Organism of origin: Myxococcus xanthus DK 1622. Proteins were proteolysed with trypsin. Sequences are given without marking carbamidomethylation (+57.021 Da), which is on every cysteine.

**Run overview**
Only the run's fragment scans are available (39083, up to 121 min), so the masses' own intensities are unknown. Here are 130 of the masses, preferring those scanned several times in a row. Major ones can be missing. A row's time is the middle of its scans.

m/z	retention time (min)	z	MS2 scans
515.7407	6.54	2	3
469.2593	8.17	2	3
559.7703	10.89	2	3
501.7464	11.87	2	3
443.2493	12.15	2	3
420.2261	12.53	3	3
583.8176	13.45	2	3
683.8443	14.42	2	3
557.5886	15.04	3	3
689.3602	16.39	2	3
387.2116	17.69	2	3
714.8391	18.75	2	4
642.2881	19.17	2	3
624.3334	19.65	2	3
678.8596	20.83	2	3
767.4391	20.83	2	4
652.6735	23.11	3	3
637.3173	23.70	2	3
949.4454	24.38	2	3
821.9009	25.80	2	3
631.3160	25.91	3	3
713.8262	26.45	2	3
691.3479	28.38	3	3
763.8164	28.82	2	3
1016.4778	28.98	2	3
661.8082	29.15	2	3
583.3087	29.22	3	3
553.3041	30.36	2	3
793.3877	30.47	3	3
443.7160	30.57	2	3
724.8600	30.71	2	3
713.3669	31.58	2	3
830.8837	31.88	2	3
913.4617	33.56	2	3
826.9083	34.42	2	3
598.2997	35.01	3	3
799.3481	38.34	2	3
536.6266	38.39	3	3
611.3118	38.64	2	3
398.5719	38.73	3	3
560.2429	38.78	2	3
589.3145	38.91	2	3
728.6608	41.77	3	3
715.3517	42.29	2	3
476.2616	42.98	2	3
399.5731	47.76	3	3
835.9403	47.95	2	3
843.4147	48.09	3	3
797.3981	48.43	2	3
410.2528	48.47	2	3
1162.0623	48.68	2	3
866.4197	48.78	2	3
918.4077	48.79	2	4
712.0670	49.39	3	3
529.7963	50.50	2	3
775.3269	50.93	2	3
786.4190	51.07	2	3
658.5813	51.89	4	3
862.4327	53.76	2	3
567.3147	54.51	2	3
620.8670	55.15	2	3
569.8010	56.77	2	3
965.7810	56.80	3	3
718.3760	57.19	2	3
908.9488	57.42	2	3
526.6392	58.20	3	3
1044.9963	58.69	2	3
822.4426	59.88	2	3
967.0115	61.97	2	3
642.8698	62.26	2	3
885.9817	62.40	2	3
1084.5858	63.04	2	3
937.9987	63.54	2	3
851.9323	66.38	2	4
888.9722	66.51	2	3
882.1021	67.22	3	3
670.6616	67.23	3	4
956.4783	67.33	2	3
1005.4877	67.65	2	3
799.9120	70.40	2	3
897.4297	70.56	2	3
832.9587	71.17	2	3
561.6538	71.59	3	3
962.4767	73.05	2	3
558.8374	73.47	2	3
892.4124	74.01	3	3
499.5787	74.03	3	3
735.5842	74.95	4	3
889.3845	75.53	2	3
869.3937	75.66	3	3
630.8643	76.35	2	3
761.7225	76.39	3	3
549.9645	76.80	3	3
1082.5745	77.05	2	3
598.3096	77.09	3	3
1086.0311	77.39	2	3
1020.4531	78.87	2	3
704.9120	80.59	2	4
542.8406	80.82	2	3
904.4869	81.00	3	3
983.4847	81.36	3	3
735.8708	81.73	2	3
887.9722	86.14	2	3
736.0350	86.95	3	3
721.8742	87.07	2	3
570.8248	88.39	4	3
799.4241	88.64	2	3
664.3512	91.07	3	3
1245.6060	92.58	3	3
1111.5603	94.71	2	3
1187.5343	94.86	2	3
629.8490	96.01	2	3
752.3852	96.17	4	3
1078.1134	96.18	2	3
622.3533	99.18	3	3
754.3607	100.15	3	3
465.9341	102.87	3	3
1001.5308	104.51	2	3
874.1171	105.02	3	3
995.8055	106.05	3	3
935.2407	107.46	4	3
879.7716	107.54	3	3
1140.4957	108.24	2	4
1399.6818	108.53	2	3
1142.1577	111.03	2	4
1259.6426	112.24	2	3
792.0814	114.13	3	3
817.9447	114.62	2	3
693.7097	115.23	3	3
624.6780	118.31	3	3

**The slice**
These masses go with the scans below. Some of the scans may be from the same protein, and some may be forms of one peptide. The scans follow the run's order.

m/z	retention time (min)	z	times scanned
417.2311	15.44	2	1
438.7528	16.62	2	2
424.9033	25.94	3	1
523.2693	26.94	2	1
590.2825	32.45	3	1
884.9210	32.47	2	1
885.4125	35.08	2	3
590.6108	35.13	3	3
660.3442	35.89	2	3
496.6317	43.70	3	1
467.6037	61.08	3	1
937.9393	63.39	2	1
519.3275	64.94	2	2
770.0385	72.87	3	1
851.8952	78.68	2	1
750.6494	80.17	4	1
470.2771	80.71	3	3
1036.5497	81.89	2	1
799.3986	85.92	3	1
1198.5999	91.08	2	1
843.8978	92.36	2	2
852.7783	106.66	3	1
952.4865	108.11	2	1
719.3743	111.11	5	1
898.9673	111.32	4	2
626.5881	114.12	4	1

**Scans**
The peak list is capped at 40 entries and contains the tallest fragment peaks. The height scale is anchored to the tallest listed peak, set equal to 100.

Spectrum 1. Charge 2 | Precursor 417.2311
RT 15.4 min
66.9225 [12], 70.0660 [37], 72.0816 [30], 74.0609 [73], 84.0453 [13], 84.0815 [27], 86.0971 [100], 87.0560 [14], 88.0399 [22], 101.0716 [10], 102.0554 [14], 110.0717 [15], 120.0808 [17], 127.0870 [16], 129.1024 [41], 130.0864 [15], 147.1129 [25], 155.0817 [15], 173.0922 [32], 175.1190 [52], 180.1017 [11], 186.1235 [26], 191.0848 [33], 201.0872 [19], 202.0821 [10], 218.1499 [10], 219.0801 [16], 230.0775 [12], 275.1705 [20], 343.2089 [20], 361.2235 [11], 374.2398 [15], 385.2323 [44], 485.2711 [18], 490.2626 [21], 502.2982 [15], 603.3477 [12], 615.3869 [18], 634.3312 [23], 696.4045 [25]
Best candidate: M[+15.9949]AIQVGAK
How sure: very strong
Source protein: Alanine dehydrogenase (ald, Q1D4V2)
Labelled peaks: 86.0971 imm(L/I); 385.2323 precursor-CH4SO 2+; 129.1024 y1-H2O; 191.0848 a2; 72.0816 imm(V); 84.0815 imm(K-NH3); 147.1129 y1; 275.1705 y3; 485.2711 y5-NH3; 615.3869 y6; 219.0801 b2; 130.0864 y1-NH3; 155.0817 b2-CH4SO; 374.2398 y4; 502.2982 y5; 84.0453 imm(Q-NH3); 101.0716 imm(Q); 218.1499 y2

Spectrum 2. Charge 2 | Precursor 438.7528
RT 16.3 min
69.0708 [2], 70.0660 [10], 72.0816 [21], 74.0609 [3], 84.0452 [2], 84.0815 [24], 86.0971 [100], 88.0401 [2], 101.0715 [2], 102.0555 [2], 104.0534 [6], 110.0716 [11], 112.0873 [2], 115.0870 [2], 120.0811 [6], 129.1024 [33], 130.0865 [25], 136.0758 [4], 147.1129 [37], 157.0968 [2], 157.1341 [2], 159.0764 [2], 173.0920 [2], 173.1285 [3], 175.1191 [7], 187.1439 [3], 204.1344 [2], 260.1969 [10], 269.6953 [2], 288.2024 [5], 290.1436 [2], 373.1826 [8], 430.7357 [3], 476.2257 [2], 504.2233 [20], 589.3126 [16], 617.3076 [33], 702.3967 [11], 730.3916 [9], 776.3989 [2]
Best candidate: RSEMIIK
How sure: very strong
Source protein: Alanine dehydrogenase (ald, Q1D4V2)
Labelled peaks: 86.0971 imm(L/I); 147.1129 y1; 129.1024 y1-H2O; 617.3076 b5; 130.0865 y1-NH3; 84.0815 imm(K-NH3); 504.2233 b4; 589.3126 a5; 702.3967 a6; 260.1969 y2; 730.3916 b6; 373.1826 b3; 104.0534 imm(M); 84.0452 imm(E-H2O); 102.0555 imm(E); 476.2257 a4; 112.0873 imm(R-NH3)

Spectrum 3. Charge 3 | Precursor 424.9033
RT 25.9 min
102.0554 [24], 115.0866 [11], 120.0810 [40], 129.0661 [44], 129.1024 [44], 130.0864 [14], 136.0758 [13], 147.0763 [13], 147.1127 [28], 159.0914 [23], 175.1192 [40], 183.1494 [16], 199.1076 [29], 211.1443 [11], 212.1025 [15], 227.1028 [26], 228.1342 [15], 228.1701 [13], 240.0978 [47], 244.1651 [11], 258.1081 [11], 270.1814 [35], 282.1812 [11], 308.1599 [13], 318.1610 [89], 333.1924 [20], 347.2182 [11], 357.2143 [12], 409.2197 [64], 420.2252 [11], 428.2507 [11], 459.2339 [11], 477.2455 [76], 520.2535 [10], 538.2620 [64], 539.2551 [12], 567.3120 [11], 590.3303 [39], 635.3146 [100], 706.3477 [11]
Best candidate: VKEPIAPEYAR
How sure: very strong
Source protein: Alanine dehydrogenase (ald, Q1D4V2)
Labelled peaks: 635.3146 y5; 318.1610 y5 2+; 409.2197 y3; 538.2620 y4; 175.1192 y1; 102.0554 imm(E); 228.1701 b2; 136.0758 imm(Y); 357.2143 b3; 282.1812 internal-PIA; 706.3477 y6; 211.1443 b2-NH3; 520.2535 y4-H2O

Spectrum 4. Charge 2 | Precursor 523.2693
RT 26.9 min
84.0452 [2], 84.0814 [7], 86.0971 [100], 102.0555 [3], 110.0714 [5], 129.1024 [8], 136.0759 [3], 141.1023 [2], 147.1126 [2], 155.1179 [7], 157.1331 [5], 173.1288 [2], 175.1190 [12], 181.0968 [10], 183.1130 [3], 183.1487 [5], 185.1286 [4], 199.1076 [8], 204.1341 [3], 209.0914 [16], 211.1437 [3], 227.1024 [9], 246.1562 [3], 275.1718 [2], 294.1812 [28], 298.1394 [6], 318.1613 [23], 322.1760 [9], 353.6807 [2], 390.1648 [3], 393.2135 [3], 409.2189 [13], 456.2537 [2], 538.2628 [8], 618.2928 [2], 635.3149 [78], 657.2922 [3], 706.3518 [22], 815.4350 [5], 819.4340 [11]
Against scan 3, the neutral mass is about 227.16 Da lighter. Shared peaks include that scan's y1, y3, y4, y5, y5 2+ and y6.
Best candidate: EPIAPEYAR
How sure: very strong
Source protein: Alanine dehydrogenase (ald, Q1D4V2)
Labelled peaks: 86.0971 imm(L/I); 635.3149 y5; 318.1613 y5 2+; 706.3518 y6; 209.0914 b2-H2O; 409.2189 y3; 175.1190 y1; 819.4340 y7; 322.1760 b3-H2O; 227.1024 b2; 538.2628 y4; 199.1076 a2; 298.1394 internal-APE; 157.1331 internal-IA-CO; 183.1487 internal-PI-CO; 185.1286 internal-IA; 393.2135 b4-H2O; 390.1648 internal-PEY; 136.0759 imm(Y); 211.1437 internal-PI; 246.1562 y2; 102.0555 a1; 618.2928 y5-NH3; 84.0452 imm(E-H2O); 353.6807 y6 2+

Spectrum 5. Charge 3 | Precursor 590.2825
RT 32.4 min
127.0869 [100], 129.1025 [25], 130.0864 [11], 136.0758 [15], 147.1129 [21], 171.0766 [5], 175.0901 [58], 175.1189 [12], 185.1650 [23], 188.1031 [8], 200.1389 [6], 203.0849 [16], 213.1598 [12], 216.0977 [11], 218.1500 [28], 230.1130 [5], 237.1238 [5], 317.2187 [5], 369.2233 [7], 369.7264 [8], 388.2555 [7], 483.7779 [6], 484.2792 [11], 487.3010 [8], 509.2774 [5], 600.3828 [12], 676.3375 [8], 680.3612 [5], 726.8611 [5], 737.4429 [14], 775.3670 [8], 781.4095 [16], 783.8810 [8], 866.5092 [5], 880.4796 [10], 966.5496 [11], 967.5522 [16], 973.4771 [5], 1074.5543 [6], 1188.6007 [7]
Best candidate: AMNTYNGHVTYEAVAK
How sure: very strong
Source protein: Alanine dehydrogenase (ald, Q1D4V2)
Labelled peaks: 175.0901 a2; 218.1500 y2; 129.1025 y1-H2O; 147.1129 y1; 781.4095 y7; 203.0849 b2; 136.0758 imm(Y); 130.0864 y1-NH3; 216.0977 internal-NT; 880.4796 y8; 775.3670 y14-NH3 2+; 783.8810 y14 2+; 188.1031 internal-NT-CO; 676.3375 y12 2+; 388.2555 y4; 1188.6007 y11; 1074.5543 y10; 200.1389 y2-H2O; 726.8611 y13 2+; 317.2187 y3; 680.3612 y6; 509.2774 y9 2+

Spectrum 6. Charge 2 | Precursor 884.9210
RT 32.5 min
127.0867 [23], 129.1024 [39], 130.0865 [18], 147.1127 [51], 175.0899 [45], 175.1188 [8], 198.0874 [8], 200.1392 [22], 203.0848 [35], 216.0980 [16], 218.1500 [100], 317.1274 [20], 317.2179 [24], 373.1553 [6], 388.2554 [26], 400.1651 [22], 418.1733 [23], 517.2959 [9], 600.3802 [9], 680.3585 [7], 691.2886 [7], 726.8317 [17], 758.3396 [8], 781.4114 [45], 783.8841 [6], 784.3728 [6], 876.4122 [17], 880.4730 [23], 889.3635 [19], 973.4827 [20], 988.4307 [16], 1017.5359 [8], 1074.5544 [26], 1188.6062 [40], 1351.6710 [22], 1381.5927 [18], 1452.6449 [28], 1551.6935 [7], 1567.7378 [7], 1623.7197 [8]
The same neutral mass as scan 5, in a different charge state and at about the same time. The peaks in common include that scan's y3, y4, y6, y7, y8, y10, y11 and y14 2+.
Best candidate: AMNTYNGHVTYEAVAK
How sure: very strong
Source protein: Alanine dehydrogenase (ald, Q1D4V2)
Labelled peaks: 218.1500 y2; 147.1127 y1; 175.0899 a2; 781.4114 y7; 1188.6062 y11; 129.1024 y1-H2O; 203.0848 b2; 1452.6449 b13; 1074.5544 y10; 388.2554 y4; 317.2179 y3; 418.1733 b4; 880.4730 y8; 400.1651 b4-H2O; 1351.6710 y12; 200.1392 y2-H2O; 317.1274 b3; 889.3635 b8; 130.0865 y1-NH3; 1381.5927 b12; 876.4122 precursor-NH3 2+; 988.4307 b9; 216.0980 internal-NT; 517.2959 y5; 1017.5359 y9; 198.0874 internal-NT-H2O; 1551.6935 b14; 680.3585 y6; 691.2886 b12 2+; 783.8841 y14 2+

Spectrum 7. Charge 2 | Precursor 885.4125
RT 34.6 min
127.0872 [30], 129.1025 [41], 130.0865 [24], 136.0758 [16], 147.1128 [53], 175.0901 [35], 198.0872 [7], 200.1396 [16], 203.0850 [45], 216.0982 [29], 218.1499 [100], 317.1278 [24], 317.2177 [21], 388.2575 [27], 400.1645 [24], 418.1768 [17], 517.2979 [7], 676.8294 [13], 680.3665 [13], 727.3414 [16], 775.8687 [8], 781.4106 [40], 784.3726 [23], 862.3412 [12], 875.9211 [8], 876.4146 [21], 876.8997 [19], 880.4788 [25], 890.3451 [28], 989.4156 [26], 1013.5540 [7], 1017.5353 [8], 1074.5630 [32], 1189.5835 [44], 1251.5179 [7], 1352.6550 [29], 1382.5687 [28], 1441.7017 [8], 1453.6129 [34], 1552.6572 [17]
Against scan 6, this peptide measures about 0.98 Da heavier. The peaks in common include scan 6's y3, y4, y5, y6, y7, y8, y9 and y10. Shifted by that mass: scan 6's b8 to 890.3451, b9 to 989.4156, b12 to 1382.5687, b13 to 1453.6129, y11 to 1189.5835.
Best candidate: AMNTYN[+0.9840]GHVTYEAVAK
How sure: very strong
Source protein: Alanine dehydrogenase (ald, Q1D4V2)
Labelled peaks: 218.1499 y2; 147.1128 y1; 203.0850 b2; 1189.5835 y11; 129.1025 y1-H2O; 781.4106 y7; 175.0901 a2; 1453.6129 b13; 1074.5630 y10; 216.0982 internal-NT; 1352.6550 y12; 890.3451 b8; 1382.5687 b12; 388.2575 y4; 989.4156 b9; 880.4788 y8; 317.1278 b3; 400.1645 b4-H2O; 130.0865 y1-NH3; 784.3726 y14 2+; 317.2177 y3; 876.4146 precursor-H2O 2+; 876.8997 precursor-NH3 2+; 418.1768 b4; 136.0758 imm(Y); 200.1396 y2-H2O; 680.3665 y6; 676.8294 y12 2+; 1017.5353 y9; 775.8687 y14-NH3 2+; 517.2979 y5; 198.0872 internal-NT-H2O

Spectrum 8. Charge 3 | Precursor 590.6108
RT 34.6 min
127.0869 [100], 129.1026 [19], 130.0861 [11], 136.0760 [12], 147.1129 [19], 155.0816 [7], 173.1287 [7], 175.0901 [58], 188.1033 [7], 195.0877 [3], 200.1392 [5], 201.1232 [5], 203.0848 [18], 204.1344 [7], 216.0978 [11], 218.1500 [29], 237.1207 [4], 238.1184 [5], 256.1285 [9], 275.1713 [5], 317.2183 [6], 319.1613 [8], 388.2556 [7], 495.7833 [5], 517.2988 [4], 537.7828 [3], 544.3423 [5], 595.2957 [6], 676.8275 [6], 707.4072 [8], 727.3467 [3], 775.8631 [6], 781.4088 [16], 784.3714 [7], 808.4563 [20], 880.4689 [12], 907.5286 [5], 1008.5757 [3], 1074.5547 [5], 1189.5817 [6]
The same neutral mass as scan 7, at another charge and at about the same time. Recurring here: scan 7's y4, y5, y7, y8, y10, y11, y12 2+ and y14 2+.
Best candidate: AMNTYN[+0.9840]GHVTYEAVAK
How sure: very strong
Source protein: Alanine dehydrogenase (ald, Q1D4V2)
Labelled peaks: 175.0901 a2; 218.1500 y2; 147.1129 y1; 129.1026 y1-H2O; 203.0848 b2; 781.4088 y7; 136.0760 imm(Y); 880.4689 y8; 130.0861 y1-NH3; 216.0978 internal-NT; 188.1033 internal-NT-CO; 784.3714 y14 2+; 388.2556 y4; 676.8275 y12 2+; 1189.5817 y11; 775.8631 y14-NH3 2+; 317.2183 y3; 595.2957 y11 2+; 1074.5547 y10; 200.1392 y2-H2O; 201.1232 y2-NH3; 517.2988 y5; 727.3467 y13 2+; 537.7828 y10 2+; 195.0877 internal-GH

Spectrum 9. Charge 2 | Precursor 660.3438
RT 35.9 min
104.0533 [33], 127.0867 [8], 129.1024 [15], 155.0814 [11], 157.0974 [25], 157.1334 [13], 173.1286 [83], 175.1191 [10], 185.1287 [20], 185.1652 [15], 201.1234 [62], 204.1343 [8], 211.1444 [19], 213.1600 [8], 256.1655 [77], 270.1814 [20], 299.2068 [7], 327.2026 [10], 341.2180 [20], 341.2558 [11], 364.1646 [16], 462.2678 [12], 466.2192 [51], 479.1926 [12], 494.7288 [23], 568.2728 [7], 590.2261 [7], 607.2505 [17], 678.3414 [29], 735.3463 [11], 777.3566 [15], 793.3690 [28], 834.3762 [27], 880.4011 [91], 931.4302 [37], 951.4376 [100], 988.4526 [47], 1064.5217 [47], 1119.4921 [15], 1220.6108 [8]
Best candidate: VGVLASDSESISR
How sure: very strong
Source protein: Alanine dehydrogenase (ald, Q1D4V2)
Labelled peaks: 951.4376 y9; 880.4011 y8; 256.1655 b3; 1064.5217 y10; 678.3414 y6; 793.3690 y7; 157.0974 b2; 185.1287 internal-LA; 341.2180 internal-GVLA; 270.1814 internal-GVL; 185.1652 internal-VL-CO; 129.1024 a2; 157.1334 internal-LA-CO; 462.2678 y4; 175.1191 y1; 1220.6108 y12; 213.1600 internal-VL
Probable co-eluting peptide: SLMGPGGIQDCGK [z=2] - 201.1234 b2; 204.1343 y2; 364.1646 y3; 479.1926 y4; 607.2505 y5; 777.3566 y7; 834.3762 y8; 931.4302 y9; 988.4526 y10; 1119.4921 y11

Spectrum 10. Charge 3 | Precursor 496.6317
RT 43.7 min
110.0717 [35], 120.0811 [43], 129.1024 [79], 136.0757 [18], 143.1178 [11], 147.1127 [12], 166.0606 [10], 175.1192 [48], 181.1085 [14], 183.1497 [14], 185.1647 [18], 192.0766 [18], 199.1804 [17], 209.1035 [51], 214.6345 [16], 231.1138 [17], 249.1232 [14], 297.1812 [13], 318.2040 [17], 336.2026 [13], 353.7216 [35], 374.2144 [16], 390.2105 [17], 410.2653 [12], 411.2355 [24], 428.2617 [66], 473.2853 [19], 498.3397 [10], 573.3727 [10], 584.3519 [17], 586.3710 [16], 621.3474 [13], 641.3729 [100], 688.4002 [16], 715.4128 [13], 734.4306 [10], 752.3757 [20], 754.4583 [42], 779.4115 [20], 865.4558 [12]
Best candidate: AHGGKGILLGGVPGVR
How sure: strong
Source protein: Alanine dehydrogenase (ald, Q1D4V2)
Labelled peaks: 641.3729 y7; 428.2617 y4; 209.1035 b2; 175.1192 y1; 754.4583 y8; 110.0717 imm(H); 411.2355 y4-NH3; 584.3519 y6; 214.6345 y4 2+; 181.1085 a2; 621.3474 b7; 734.4306 b8

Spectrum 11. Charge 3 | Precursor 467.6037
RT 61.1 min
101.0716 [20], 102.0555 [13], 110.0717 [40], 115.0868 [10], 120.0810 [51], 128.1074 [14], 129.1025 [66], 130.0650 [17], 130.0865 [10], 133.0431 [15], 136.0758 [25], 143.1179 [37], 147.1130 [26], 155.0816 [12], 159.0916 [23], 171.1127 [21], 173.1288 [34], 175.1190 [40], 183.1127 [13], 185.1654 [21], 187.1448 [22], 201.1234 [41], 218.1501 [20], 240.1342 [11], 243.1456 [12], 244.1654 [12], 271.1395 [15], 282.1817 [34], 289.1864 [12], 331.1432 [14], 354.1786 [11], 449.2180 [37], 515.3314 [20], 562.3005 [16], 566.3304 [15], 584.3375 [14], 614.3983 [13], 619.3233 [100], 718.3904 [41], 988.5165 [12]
Best candidate: VTVIGGGVVGLCAAK
How sure: very strong
Source protein: Alanine dehydrogenase (ald, Q1D4V2)
Labelled peaks: 619.3233 y6; 129.1025 y1-H2O; 201.1234 b2; 718.3904 y7; 449.2180 y4; 143.1179 internal-IG-CO; 173.1288 a2; 282.1817 b3-H2O; 147.1130 y1; 171.1127 internal-IG; 218.1501 y2; 562.3005 y5; 133.0431 imm(C(cam)); 271.1395 internal-GGGV; 566.3304 b7-H2O; 331.1432 internal-GLC; 584.3375 b7; 183.1127 b2-H2O; 289.1864 y3; 988.5165 y11; 130.0865 y1-NH3

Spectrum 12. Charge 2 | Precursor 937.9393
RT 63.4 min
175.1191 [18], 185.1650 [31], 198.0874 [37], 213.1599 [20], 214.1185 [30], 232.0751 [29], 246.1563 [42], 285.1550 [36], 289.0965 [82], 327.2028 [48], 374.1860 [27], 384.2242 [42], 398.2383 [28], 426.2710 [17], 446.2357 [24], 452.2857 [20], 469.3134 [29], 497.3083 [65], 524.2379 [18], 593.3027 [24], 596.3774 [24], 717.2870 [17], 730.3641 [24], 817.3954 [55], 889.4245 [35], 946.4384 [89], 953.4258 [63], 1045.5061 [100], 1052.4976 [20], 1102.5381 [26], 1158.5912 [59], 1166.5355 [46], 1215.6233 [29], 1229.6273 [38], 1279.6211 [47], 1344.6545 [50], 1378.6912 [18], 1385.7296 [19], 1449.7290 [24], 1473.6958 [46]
Best candidate: ACGLEDALVESHFAEAR
How sure: very strong
Source protein: Haloacid dehalogenase-like hydrolase (MXAN_2665, Q1D8Y9)
Labelled peaks: 1045.5061 y9; 946.4384 y8; 289.0965 b3; 1158.5912 y10; 817.3954 y7; 1344.6545 y12; 1473.6958 y13; 246.1563 y2; 1229.6273 y11; 232.0751 b2; 446.2357 y4; 593.3027 y5; 730.3641 y6; 175.1191 y1; 717.2870 b7
Probable co-eluting peptide: LVGGVAVINVGAATETEM[+15.9949]K [z=2] - 213.1599 b2; 327.2028 b4; 426.2710 b5; 497.3083 b6; 524.2379 y4; 596.3774 b7; 953.4258 y9; 1052.4976 y10; 1166.5355 y11; 1279.6211 y12; 1378.6912 y13; 1449.7290 y14

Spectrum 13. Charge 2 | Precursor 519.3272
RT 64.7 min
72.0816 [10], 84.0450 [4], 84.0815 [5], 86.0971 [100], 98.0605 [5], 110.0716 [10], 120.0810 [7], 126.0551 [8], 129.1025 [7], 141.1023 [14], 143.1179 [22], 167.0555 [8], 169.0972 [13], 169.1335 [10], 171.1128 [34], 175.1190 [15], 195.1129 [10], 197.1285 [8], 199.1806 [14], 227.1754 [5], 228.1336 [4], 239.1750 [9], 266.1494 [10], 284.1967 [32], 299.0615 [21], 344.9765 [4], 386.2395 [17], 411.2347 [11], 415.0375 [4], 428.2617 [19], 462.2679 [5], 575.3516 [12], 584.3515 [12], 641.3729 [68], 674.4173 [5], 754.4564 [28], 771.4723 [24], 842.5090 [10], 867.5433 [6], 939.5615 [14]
Relative to scan 10, this peptide measures about 450.23 Da lighter. Recurring here: that scan's y1, y4, y6, y7 and y8. Shifted by that mass: scan 10's b7 to 171.1128 (b2 here), b8 to 284.1967 (b3 here).
Best candidate: GILLGGVPGVR
How sure: very strong
Source protein: Alanine dehydrogenase (ald, Q1D4V2)
Labelled peaks: 86.0971 imm(L/I); 641.3729 y7; 171.1128 b2; 284.1967 b3; 754.4564 y8; 143.1179 a2; 428.2617 y4; 175.1190 y1; 199.1806 internal-IL-CO; 584.3515 y6; 411.2347 y4-NH3; 72.0816 imm(V); 169.1335 internal-VP-CO; 197.1285 internal-VP; 867.5433 y9; 227.1754 internal-IL; 228.1336 internal-LGG

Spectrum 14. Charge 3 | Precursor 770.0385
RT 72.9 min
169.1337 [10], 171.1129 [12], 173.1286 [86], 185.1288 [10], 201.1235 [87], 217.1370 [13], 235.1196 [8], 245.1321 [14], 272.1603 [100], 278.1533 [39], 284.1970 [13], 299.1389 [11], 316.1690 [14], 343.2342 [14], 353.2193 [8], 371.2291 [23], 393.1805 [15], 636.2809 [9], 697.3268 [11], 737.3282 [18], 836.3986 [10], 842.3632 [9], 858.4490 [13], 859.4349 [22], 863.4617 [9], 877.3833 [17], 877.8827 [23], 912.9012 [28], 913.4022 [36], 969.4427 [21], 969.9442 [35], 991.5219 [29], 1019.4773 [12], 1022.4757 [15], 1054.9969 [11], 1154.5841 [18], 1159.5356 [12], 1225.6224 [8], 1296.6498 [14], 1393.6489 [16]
Best candidate: SLAVLAACEPHHWVTGWDMK
How sure: very strong
Source protein: Haloacid dehalogenase-like hydrolase (MXAN_2665, Q1D8Y9)
Labelled peaks: 272.1603 b3; 201.1235 b2; 173.1286 a2; 278.1533 y2; 913.4022 y15 2+ 13C; 969.9442 y16 2+ 13C; 912.9012 y15 2+; 371.2291 b4; 877.8827 y14 2+ 13C; 969.4427 y16 2+; 737.3282 y6; 877.3833 y14 2+; 1393.6489 y11; 393.1805 y3; 1022.4757 y8; 343.2342 a4; 284.1970 internal-LAV; 171.1129 internal-AV; 1159.5356 y9; 697.3268 y11 2+; 836.3986 y7; 185.1288 internal-LA; 636.2809 y5; 235.1196 internal-PH; 353.2193 b4-H2O
Probable co-eluting peptide: LMAAYGATFELTPR [z=2] - 245.1321 b2; 316.1690 b3; 863.4617 y7; 991.5219 y9; 1154.5841 y10; 1225.6224 y11

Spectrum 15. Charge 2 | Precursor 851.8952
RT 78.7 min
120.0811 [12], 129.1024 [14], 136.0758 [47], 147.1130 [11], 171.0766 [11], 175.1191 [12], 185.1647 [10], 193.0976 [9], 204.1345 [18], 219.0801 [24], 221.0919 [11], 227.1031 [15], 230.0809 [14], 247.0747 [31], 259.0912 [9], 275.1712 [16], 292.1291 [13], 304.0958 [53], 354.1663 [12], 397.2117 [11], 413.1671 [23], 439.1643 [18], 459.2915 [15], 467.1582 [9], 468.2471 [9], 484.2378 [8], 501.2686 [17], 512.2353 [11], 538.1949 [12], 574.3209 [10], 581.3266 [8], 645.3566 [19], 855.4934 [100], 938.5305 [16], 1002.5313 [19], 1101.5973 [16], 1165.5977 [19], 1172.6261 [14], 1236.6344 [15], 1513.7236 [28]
Best candidate: DMGYAYM[+15.9949]PIADALAGK
How sure: very strong
Source protein: Alanine dehydrogenase (ald, Q1D4V2)
Labelled peaks: 855.4934 y9; 304.0958 b3; 136.0758 imm(Y); 247.0747 b2; 219.0801 a2; 1002.5313 y10; 1165.5977 y11; 645.3566 y7; 439.1643 a4; 204.1345 y2; 1101.5973 y11-CH4SO; 275.1712 y3; 938.5305 y10-CH4SO; 459.2915 y5; 1236.6344 y12; 129.1024 y1-H2O; 1172.6261 y12-CH4SO; 292.1291 internal-GYA; 538.1949 b5; 147.1130 y1; 221.0919 internal-GY; 574.3209 y6; 467.1582 b4; 193.0976 internal-GY-CO; 468.2471 internal-PIADA; 581.3266 internal-PIADAL

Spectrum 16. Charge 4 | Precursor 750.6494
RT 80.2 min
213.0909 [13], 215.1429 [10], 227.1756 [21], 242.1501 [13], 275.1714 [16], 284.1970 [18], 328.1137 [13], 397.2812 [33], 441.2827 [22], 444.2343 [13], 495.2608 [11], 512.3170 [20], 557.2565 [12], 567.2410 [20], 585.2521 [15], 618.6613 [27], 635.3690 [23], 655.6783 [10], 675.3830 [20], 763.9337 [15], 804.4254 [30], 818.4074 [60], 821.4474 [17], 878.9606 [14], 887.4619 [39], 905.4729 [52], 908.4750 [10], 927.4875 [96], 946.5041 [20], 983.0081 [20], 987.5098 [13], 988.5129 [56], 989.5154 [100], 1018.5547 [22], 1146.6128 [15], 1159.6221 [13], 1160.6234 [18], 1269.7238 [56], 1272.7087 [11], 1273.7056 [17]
Best candidate: KAAAVAYETLQPDDGSLPLLKPMSEVAGK
How sure: very strong
Source protein: Alanine dehydrogenase (ald, Q1D4V2)
Labelled peaks: 927.4875 y18 2+; 818.4074 y8; 1269.7238 y12; 905.4729 b9; 887.4619 b9-H2O; 804.4254 b8; 618.6613 y18 3+; 635.3690 y12 2+; 441.2827 b5; 1018.5547 b10; 227.1756 internal-LL; 946.5041 y9; 675.3830 b7; 512.3170 b6; 983.0081 y19-NH3 2+; 821.4474 y16 2+; 275.1714 y3; 585.2521 internal-PDDGSL; 763.9337 y15 2+; 1146.6128 b11; 878.9606 y17 2+; 444.2343 b9-H2O 2+; 242.1501 internal-LQ; 328.1137 internal-PDD

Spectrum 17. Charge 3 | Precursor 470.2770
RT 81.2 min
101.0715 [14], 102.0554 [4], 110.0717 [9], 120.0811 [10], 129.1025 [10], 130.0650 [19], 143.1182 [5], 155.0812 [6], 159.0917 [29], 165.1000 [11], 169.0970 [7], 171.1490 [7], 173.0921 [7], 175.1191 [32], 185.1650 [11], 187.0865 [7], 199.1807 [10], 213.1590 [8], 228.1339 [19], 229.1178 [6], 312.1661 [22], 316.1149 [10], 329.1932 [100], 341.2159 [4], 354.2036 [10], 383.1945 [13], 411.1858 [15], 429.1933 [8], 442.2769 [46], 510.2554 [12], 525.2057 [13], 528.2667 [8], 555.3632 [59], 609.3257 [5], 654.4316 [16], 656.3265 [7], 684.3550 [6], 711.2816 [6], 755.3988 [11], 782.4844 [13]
Best candidate: EADLVVGAVLIPGR
How sure: very strong
Source protein: Alanine dehydrogenase (ald, Q1D4V2)
Labelled peaks: 329.1932 y3; 555.3632 y5; 442.2769 y4; 175.1191 y1; 312.1661 y3-NH3; 228.1339 internal-VGA; 654.4316 y6; 411.1858 b4-H2O; 782.4844 y8; 510.2554 b5-H2O; 185.1650 internal-LV-CO; 165.1000 y3 2+; 755.3988 b8; 316.1149 b3; 213.1590 internal-LV; 528.2667 b5; 429.1933 b4; 173.0921 a2; 229.1178 internal-DL; 684.3550 b7; 155.0812 internal-PG; 609.3257 b6-H2O; 102.0554 a1; 341.2159 internal-GAVL

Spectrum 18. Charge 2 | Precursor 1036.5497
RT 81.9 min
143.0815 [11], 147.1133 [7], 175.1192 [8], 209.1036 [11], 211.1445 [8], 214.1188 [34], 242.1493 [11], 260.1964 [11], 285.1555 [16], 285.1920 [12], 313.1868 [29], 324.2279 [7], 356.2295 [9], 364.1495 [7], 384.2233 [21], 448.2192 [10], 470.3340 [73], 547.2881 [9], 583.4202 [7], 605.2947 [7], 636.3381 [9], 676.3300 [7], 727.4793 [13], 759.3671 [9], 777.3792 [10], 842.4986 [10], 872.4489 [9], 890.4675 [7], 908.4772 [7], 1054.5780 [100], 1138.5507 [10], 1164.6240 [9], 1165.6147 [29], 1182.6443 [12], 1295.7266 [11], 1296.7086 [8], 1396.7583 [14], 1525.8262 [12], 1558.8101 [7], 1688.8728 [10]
Best candidate: AAAVAYETLQPDDGSLPLLK
How sure: very strong
Source protein: Alanine dehydrogenase (ald, Q1D4V2)
Labelled peaks: 1054.5780 y10; 470.3340 y4; 214.1188 b3; 1165.6147 y11-NH3; 313.1868 b4; 384.2233 b5; 1396.7583 y13; 727.4793 y7; 285.1920 a4; 1182.6443 y11; 1525.8262 y14; 1295.7266 y12; 143.0815 b2; 242.1493 internal-LQ; 260.1964 y2; 842.4986 y8; 1688.8728 y15; 777.3792 b8; 759.3671 b8-H2O; 547.2881 b6; 872.4489 b9-H2O; 1164.6240 y11-H2O; 356.2295 a5; 211.1445 internal-LP; 147.1133 y1; 676.3300 b7; 364.1495 internal-AYE; 324.2279 internal-LPL; 583.4202 y5; 890.4675 b9

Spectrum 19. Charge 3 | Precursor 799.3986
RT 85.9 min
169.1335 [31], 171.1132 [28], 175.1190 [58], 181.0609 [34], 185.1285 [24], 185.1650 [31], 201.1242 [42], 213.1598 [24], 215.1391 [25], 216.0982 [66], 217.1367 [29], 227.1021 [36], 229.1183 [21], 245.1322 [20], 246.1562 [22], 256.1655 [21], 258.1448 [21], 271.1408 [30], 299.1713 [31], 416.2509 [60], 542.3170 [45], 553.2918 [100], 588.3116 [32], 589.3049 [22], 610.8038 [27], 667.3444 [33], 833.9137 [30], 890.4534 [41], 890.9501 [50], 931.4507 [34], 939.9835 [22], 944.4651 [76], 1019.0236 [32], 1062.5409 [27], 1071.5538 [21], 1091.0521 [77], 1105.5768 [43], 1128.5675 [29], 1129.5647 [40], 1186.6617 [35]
Best candidate: SQGSSAVLAFDLDSTLFDNRPR
How sure: very strong
Source protein: Haloacid dehalogenase-like hydrolase (MXAN_2665, Q1D8Y9)
Labelled peaks: 553.2918 y9 2+; 1091.0521 y20 2+; 216.0982 b2; 175.1190 y1; 890.9501 y15 2+ 13C; 542.3170 y4; 1105.5768 y9; 201.1242 internal-DL-CO; 890.4534 y15 2+; 931.4507 b10-NH3; 667.3444 y11 2+; 1019.0236 y18 2+; 185.1650 internal-VL-CO; 833.9137 y14 2+; 171.1132 internal-AV; 1062.5409 y19 2+; 610.8038 y10 2+; 215.1391 internal-TL; 213.1598 internal-VL; 185.1285 internal-LA; 939.9835 y16 2+; 229.1183 internal-DL; 258.1448 internal-SAV

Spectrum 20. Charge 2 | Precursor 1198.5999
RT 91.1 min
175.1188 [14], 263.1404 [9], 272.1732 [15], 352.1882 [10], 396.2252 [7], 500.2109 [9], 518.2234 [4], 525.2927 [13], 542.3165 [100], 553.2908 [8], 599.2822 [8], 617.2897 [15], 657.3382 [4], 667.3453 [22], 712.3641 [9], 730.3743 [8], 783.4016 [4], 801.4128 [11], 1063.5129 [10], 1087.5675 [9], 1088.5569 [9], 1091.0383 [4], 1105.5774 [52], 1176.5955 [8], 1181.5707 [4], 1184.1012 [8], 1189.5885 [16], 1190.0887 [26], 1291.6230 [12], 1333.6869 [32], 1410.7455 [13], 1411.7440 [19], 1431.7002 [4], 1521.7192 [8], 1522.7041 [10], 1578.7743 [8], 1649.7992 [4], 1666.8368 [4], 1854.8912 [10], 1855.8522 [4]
Same neutral mass as scan 19, at another charge, but 5 min later. The peaks in common include scan 19's y1, y4, y9, y11 2+ and y20 2+.
Best candidate: SQGSSAVLAFDLDSTLFDNRPR
How sure: very strong
Source protein: Haloacid dehalogenase-like hydrolase (MXAN_2665, Q1D8Y9)
Labelled peaks: 542.3165 y4; 1105.5774 y9; 1333.6869 y11; 1190.0887 precursor-NH3 2+; 667.3453 y11 2+; 1189.5885 precursor-H2O 2+; 272.1732 y2; 617.2897 b7; 175.1188 y1; 525.2927 y4-NH3; 1291.6230 b13; 801.4128 b9; 1063.5129 b11; 1854.8912 b18; 1088.5569 y9-NH3; 1087.5675 y9-H2O; 500.2109 b6-H2O; 712.3641 b8-H2O; 730.3743 b8; 1176.5955 b12; 599.2822 b7-H2O; 1578.7743 y13-NH3; 1431.7002 y12-NH3; 783.4016 b9-H2O; 1091.0383 y20 2+; 1666.8368 y14; 518.2234 b6; 657.3382 y5; 1649.7992 y14-NH3

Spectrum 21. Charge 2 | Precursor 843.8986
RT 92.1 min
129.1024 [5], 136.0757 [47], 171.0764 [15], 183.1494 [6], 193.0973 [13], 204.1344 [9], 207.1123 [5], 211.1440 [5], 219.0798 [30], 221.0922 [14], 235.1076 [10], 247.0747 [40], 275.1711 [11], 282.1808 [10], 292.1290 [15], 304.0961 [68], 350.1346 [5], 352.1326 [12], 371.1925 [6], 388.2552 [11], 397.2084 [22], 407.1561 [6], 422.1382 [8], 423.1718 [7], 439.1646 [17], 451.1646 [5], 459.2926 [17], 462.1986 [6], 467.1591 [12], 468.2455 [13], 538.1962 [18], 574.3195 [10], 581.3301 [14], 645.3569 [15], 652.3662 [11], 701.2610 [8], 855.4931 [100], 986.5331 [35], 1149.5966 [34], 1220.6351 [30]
Compared with scan 15, this peptide measures about 15.99 Da lighter. Shared peaks include that scan's b4, b5, y2, y3, y5, y6, y7 and y9. Moved by the same mass: scan 15's y10 to 986.5331, y11 to 1149.5966, y12 to 1220.6351.
Best candidate: DMGYAYMPIADALAGK
How sure: very strong
Source protein: Alanine dehydrogenase (ald, Q1D4V2)
Labelled peaks: 855.4931 y9; 304.0961 b3; 136.0757 imm(Y); 247.0747 b2; 986.5331 y10; 1149.5966 y11; 219.0798 a2; 1220.6351 y12; 397.2084 internal-PIAD; 538.1962 b5; 439.1646 a4; 459.2926 y5; 645.3569 y7; 292.1290 internal-GYA; 581.3301 internal-PIADAL; 221.0922 internal-GY; 468.2455 internal-PIADA; 193.0973 internal-GY-CO; 467.1591 b4; 352.1326 internal-MGY; 388.2552 y4; 275.1711 y3; 574.3195 y6; 235.1076 internal-YA; 282.1808 internal-PIA; 204.1344 y2; 701.2610 b6; 423.1718 internal-MGYA; 183.1494 internal-PI-CO; 371.1925 internal-IADA; 207.1123 internal-YA-CO; 129.1024 y1-H2O; 211.1440 internal-PI

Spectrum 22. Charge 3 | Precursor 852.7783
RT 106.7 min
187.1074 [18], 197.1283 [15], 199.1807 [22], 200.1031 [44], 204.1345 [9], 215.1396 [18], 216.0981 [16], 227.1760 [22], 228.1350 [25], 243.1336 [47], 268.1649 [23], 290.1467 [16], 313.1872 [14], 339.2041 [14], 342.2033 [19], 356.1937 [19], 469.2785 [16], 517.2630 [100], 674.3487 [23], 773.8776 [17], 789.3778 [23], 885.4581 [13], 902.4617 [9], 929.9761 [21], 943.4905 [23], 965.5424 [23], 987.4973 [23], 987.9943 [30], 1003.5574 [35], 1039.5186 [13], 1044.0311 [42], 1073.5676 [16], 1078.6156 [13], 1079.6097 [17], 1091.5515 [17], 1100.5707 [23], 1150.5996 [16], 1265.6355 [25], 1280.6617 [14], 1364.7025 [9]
Best candidate: unidentified
A peptide near this m/z would explain some peaks: GVAQILDAQIHELQHIDAAIEDR [z=3] - 228.1350 b3; 290.1467 y2; 356.1937 b4; 469.2785 b5; 674.3487 y6; 789.3778 y7; 902.4617 y8; 1039.5186 y9; 1280.6617 y11

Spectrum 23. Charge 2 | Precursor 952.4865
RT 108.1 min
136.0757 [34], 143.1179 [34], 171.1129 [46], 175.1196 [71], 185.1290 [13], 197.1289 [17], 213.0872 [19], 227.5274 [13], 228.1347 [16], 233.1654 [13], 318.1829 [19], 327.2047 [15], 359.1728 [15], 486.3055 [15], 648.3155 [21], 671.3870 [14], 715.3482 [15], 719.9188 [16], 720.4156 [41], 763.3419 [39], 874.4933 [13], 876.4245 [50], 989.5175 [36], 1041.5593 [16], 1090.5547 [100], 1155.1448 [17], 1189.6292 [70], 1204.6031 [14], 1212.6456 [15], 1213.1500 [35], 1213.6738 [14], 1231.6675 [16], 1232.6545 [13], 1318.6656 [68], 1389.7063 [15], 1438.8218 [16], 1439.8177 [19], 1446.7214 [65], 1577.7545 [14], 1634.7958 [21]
Best candidate: VAVGMGAEVTIIDVNMER
How sure: very strong
Source protein: Alanine dehydrogenase (ald, Q1D4V2)
Labelled peaks: 1090.5547 y9; 175.1196 y1; 1189.6292 y10; 1318.6656 y11; 1446.7214 y13; 876.4245 y7; 171.1129 b2; 763.3419 y6; 989.5175 y8; 143.1179 a2; 1634.7958 y15; 648.3155 y5; 228.1347 internal-AVG; 359.1728 internal-AVGM; 1389.7063 y12; 715.3482 b8; 327.2047 b4; 1577.7545 y14

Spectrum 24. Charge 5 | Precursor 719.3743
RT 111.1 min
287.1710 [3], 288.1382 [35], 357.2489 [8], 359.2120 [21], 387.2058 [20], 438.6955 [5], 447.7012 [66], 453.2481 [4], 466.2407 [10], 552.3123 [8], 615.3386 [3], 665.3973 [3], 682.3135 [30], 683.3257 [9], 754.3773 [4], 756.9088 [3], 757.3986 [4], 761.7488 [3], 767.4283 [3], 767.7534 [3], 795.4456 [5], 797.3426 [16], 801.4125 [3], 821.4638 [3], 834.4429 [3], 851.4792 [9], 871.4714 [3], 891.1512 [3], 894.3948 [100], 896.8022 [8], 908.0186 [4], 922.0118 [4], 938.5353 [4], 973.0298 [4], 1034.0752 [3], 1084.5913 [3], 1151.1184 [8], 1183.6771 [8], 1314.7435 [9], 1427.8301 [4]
Best candidate: VGMVPAGAAALIAAGHTVLIETNAGVGSGIPDSEYQR
How sure: weak
Source protein: Alanine dehydrogenase (ald, Q1D4V2), if the peptide is right
Labelled peaks: 894.3948 y7; 447.7012 y7 2+; 288.1382 b3; 682.3135 y5; 359.2120 a4; 387.2058 b4; 797.3426 y6; 466.2407 y3; 438.6955 y7-H2O 2+

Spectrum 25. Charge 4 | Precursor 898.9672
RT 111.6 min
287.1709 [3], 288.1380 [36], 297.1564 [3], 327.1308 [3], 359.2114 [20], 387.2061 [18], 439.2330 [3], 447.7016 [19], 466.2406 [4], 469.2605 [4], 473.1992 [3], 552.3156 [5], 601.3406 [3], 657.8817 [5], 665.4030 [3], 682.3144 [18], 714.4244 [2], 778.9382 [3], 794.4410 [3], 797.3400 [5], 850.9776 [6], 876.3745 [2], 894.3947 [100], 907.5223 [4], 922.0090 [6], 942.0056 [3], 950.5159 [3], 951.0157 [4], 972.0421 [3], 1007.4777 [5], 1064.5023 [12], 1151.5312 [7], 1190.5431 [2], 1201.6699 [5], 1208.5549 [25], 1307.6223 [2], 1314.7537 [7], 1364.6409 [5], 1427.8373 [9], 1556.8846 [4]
Best candidate: VGMVPAGAAALIAAGHTVLIETNAGVGSGIPDSEYQR
How sure: strong
Source protein: Alanine dehydrogenase (ald, Q1D4V2)
Labelled peaks: 894.3947 y7; 288.1380 b3; 1208.5549 y11; 359.2114 a4; 447.7016 y7 2+; 387.2061 b4; 682.3144 y5; 1064.5023 y9; 1151.5312 y10; 850.9776 b19 2+; 1007.4777 y8; 1364.6409 y13; 797.3400 y6; 466.2406 y3; 907.5223 b20 2+; 794.4410 b18 2+; 297.1564 internal-PAGA; 972.0421 b21 2+; 439.2330 internal-PAGAAA; 1307.6223 y12; 1190.5431 y11-H2O

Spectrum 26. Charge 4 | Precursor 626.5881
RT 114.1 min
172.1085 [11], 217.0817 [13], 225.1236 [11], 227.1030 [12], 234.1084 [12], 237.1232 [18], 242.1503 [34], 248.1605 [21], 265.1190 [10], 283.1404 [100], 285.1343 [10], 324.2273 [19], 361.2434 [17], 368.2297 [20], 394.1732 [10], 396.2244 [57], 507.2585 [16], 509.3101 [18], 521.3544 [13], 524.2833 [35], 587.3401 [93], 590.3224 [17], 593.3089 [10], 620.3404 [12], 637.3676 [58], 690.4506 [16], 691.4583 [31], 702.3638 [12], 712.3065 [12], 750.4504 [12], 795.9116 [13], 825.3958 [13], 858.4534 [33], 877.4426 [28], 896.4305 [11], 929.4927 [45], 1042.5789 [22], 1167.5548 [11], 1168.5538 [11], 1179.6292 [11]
Best candidate: IQPGQIIYTYFHLAGVDPELTK
How sure: very strong
Source protein: Alanine dehydrogenase (ald, Q1D4V2)
Labelled peaks: 283.1404 internal-QPG; 587.3401 y5; 637.3676 b6; 396.2244 b4; 929.4927 y9; 524.2833 b5; 242.1503 b2; 858.4534 y8; 877.4426 y15 2+; 1042.5789 y10; 248.1605 y2; 368.2297 a4; 237.1232 internal-YT-CO; 509.3101 internal-PGQII; 361.2434 y3; 590.3224 y11 2+; 507.2585 b5-NH3; 795.9116 y14 2+; 702.3638 y6; 750.4504 b7; 620.3404 b6-NH3; 227.1030 internal-PE; 1179.6292 y11; 225.1236 b2-NH3; 285.1343 internal-FH; 265.1190 internal-YT

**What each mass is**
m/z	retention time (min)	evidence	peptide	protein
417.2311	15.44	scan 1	M[+15.9949]AIQVGAK	ald
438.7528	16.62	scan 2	RSEMIIK	ald
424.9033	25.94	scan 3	VKEPIAPEYAR	ald
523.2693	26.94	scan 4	EPIAPEYAR	ald
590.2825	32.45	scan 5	AMNTYNGHVTYEAVAK	ald
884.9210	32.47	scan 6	AMNTYNGHVTYEAVAK	ald
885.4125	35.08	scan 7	AMNTYN[+0.9840]GHVTYEAVAK	ald
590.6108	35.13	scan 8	AMNTYN[+0.9840]GHVTYEAVAK	ald
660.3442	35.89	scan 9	VGVLASDSESISR	ald
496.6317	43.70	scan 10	AHGGKGILLGGVPGVR	ald
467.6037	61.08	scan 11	VTVIGGGVVGLCAAK	ald
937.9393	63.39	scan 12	ACGLEDALVESHFAEAR	Haloacid dehalogenase-like hydrolase (Q1D8Y9)
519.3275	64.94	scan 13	GILLGGVPGVR	ald
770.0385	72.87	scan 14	SLAVLAACEPHHWVTGWDMK	Haloacid dehalogenase-like hydrolase (Q1D8Y9)
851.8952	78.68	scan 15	DMGYAYM[+15.9949]PIADALAGK	ald
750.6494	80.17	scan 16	KAAAVAYETLQPDDGSLPLLKPMSEVAGK	ald
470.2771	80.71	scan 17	EADLVVGAVLIPGR	ald
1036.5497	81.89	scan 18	AAAVAYETLQPDDGSLPLLK	ald
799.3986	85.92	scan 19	SQGSSAVLAFDLDSTLFDNRPR	Haloacid dehalogenase-like hydrolase (Q1D8Y9)
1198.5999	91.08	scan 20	SQGSSAVLAFDLDSTLFDNRPR	Haloacid dehalogenase-like hydrolase (Q1D8Y9)
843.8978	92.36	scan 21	DMGYAYMPIADALAGK	ald
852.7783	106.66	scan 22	unlabelled	-
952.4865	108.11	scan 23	VAVGMGAEVTIIDVNMER	ald
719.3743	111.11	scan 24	VGMVPAGAAALIAAGHTVLIETNAGVGSGIPDSEYQR (uncertain)	ald, if the peptide is right
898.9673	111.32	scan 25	VGMVPAGAAALIAAGHTVLIETNAGVGSGIPDSEYQR	ald
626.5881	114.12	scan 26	IQPGQIIYTYFHLAGVDPELTK	ald

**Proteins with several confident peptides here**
- Scans 1, 2, 3, 4, 5, 6, 7, 8, 9, 10, 11, 13, 15, 16, 17, 18, 21, 23, 25 and 26: 16 peptides of Alanine dehydrogenase (ald, Q1D4V2). These scans cover residues 16-52, 67-106, 112-148, 153-168, 172-204, 216-228, 232-245 and 343-374 of its 374 residues. Scan 24 may belong here too.
- Scans 12, 14, 19 and 20: 3 peptides of Haloacid dehalogenase-like hydrolase (MXAN_2665, Q1D8Y9). These scans cover residues 27-48, 61-80 and 85-101 of its 248 residues.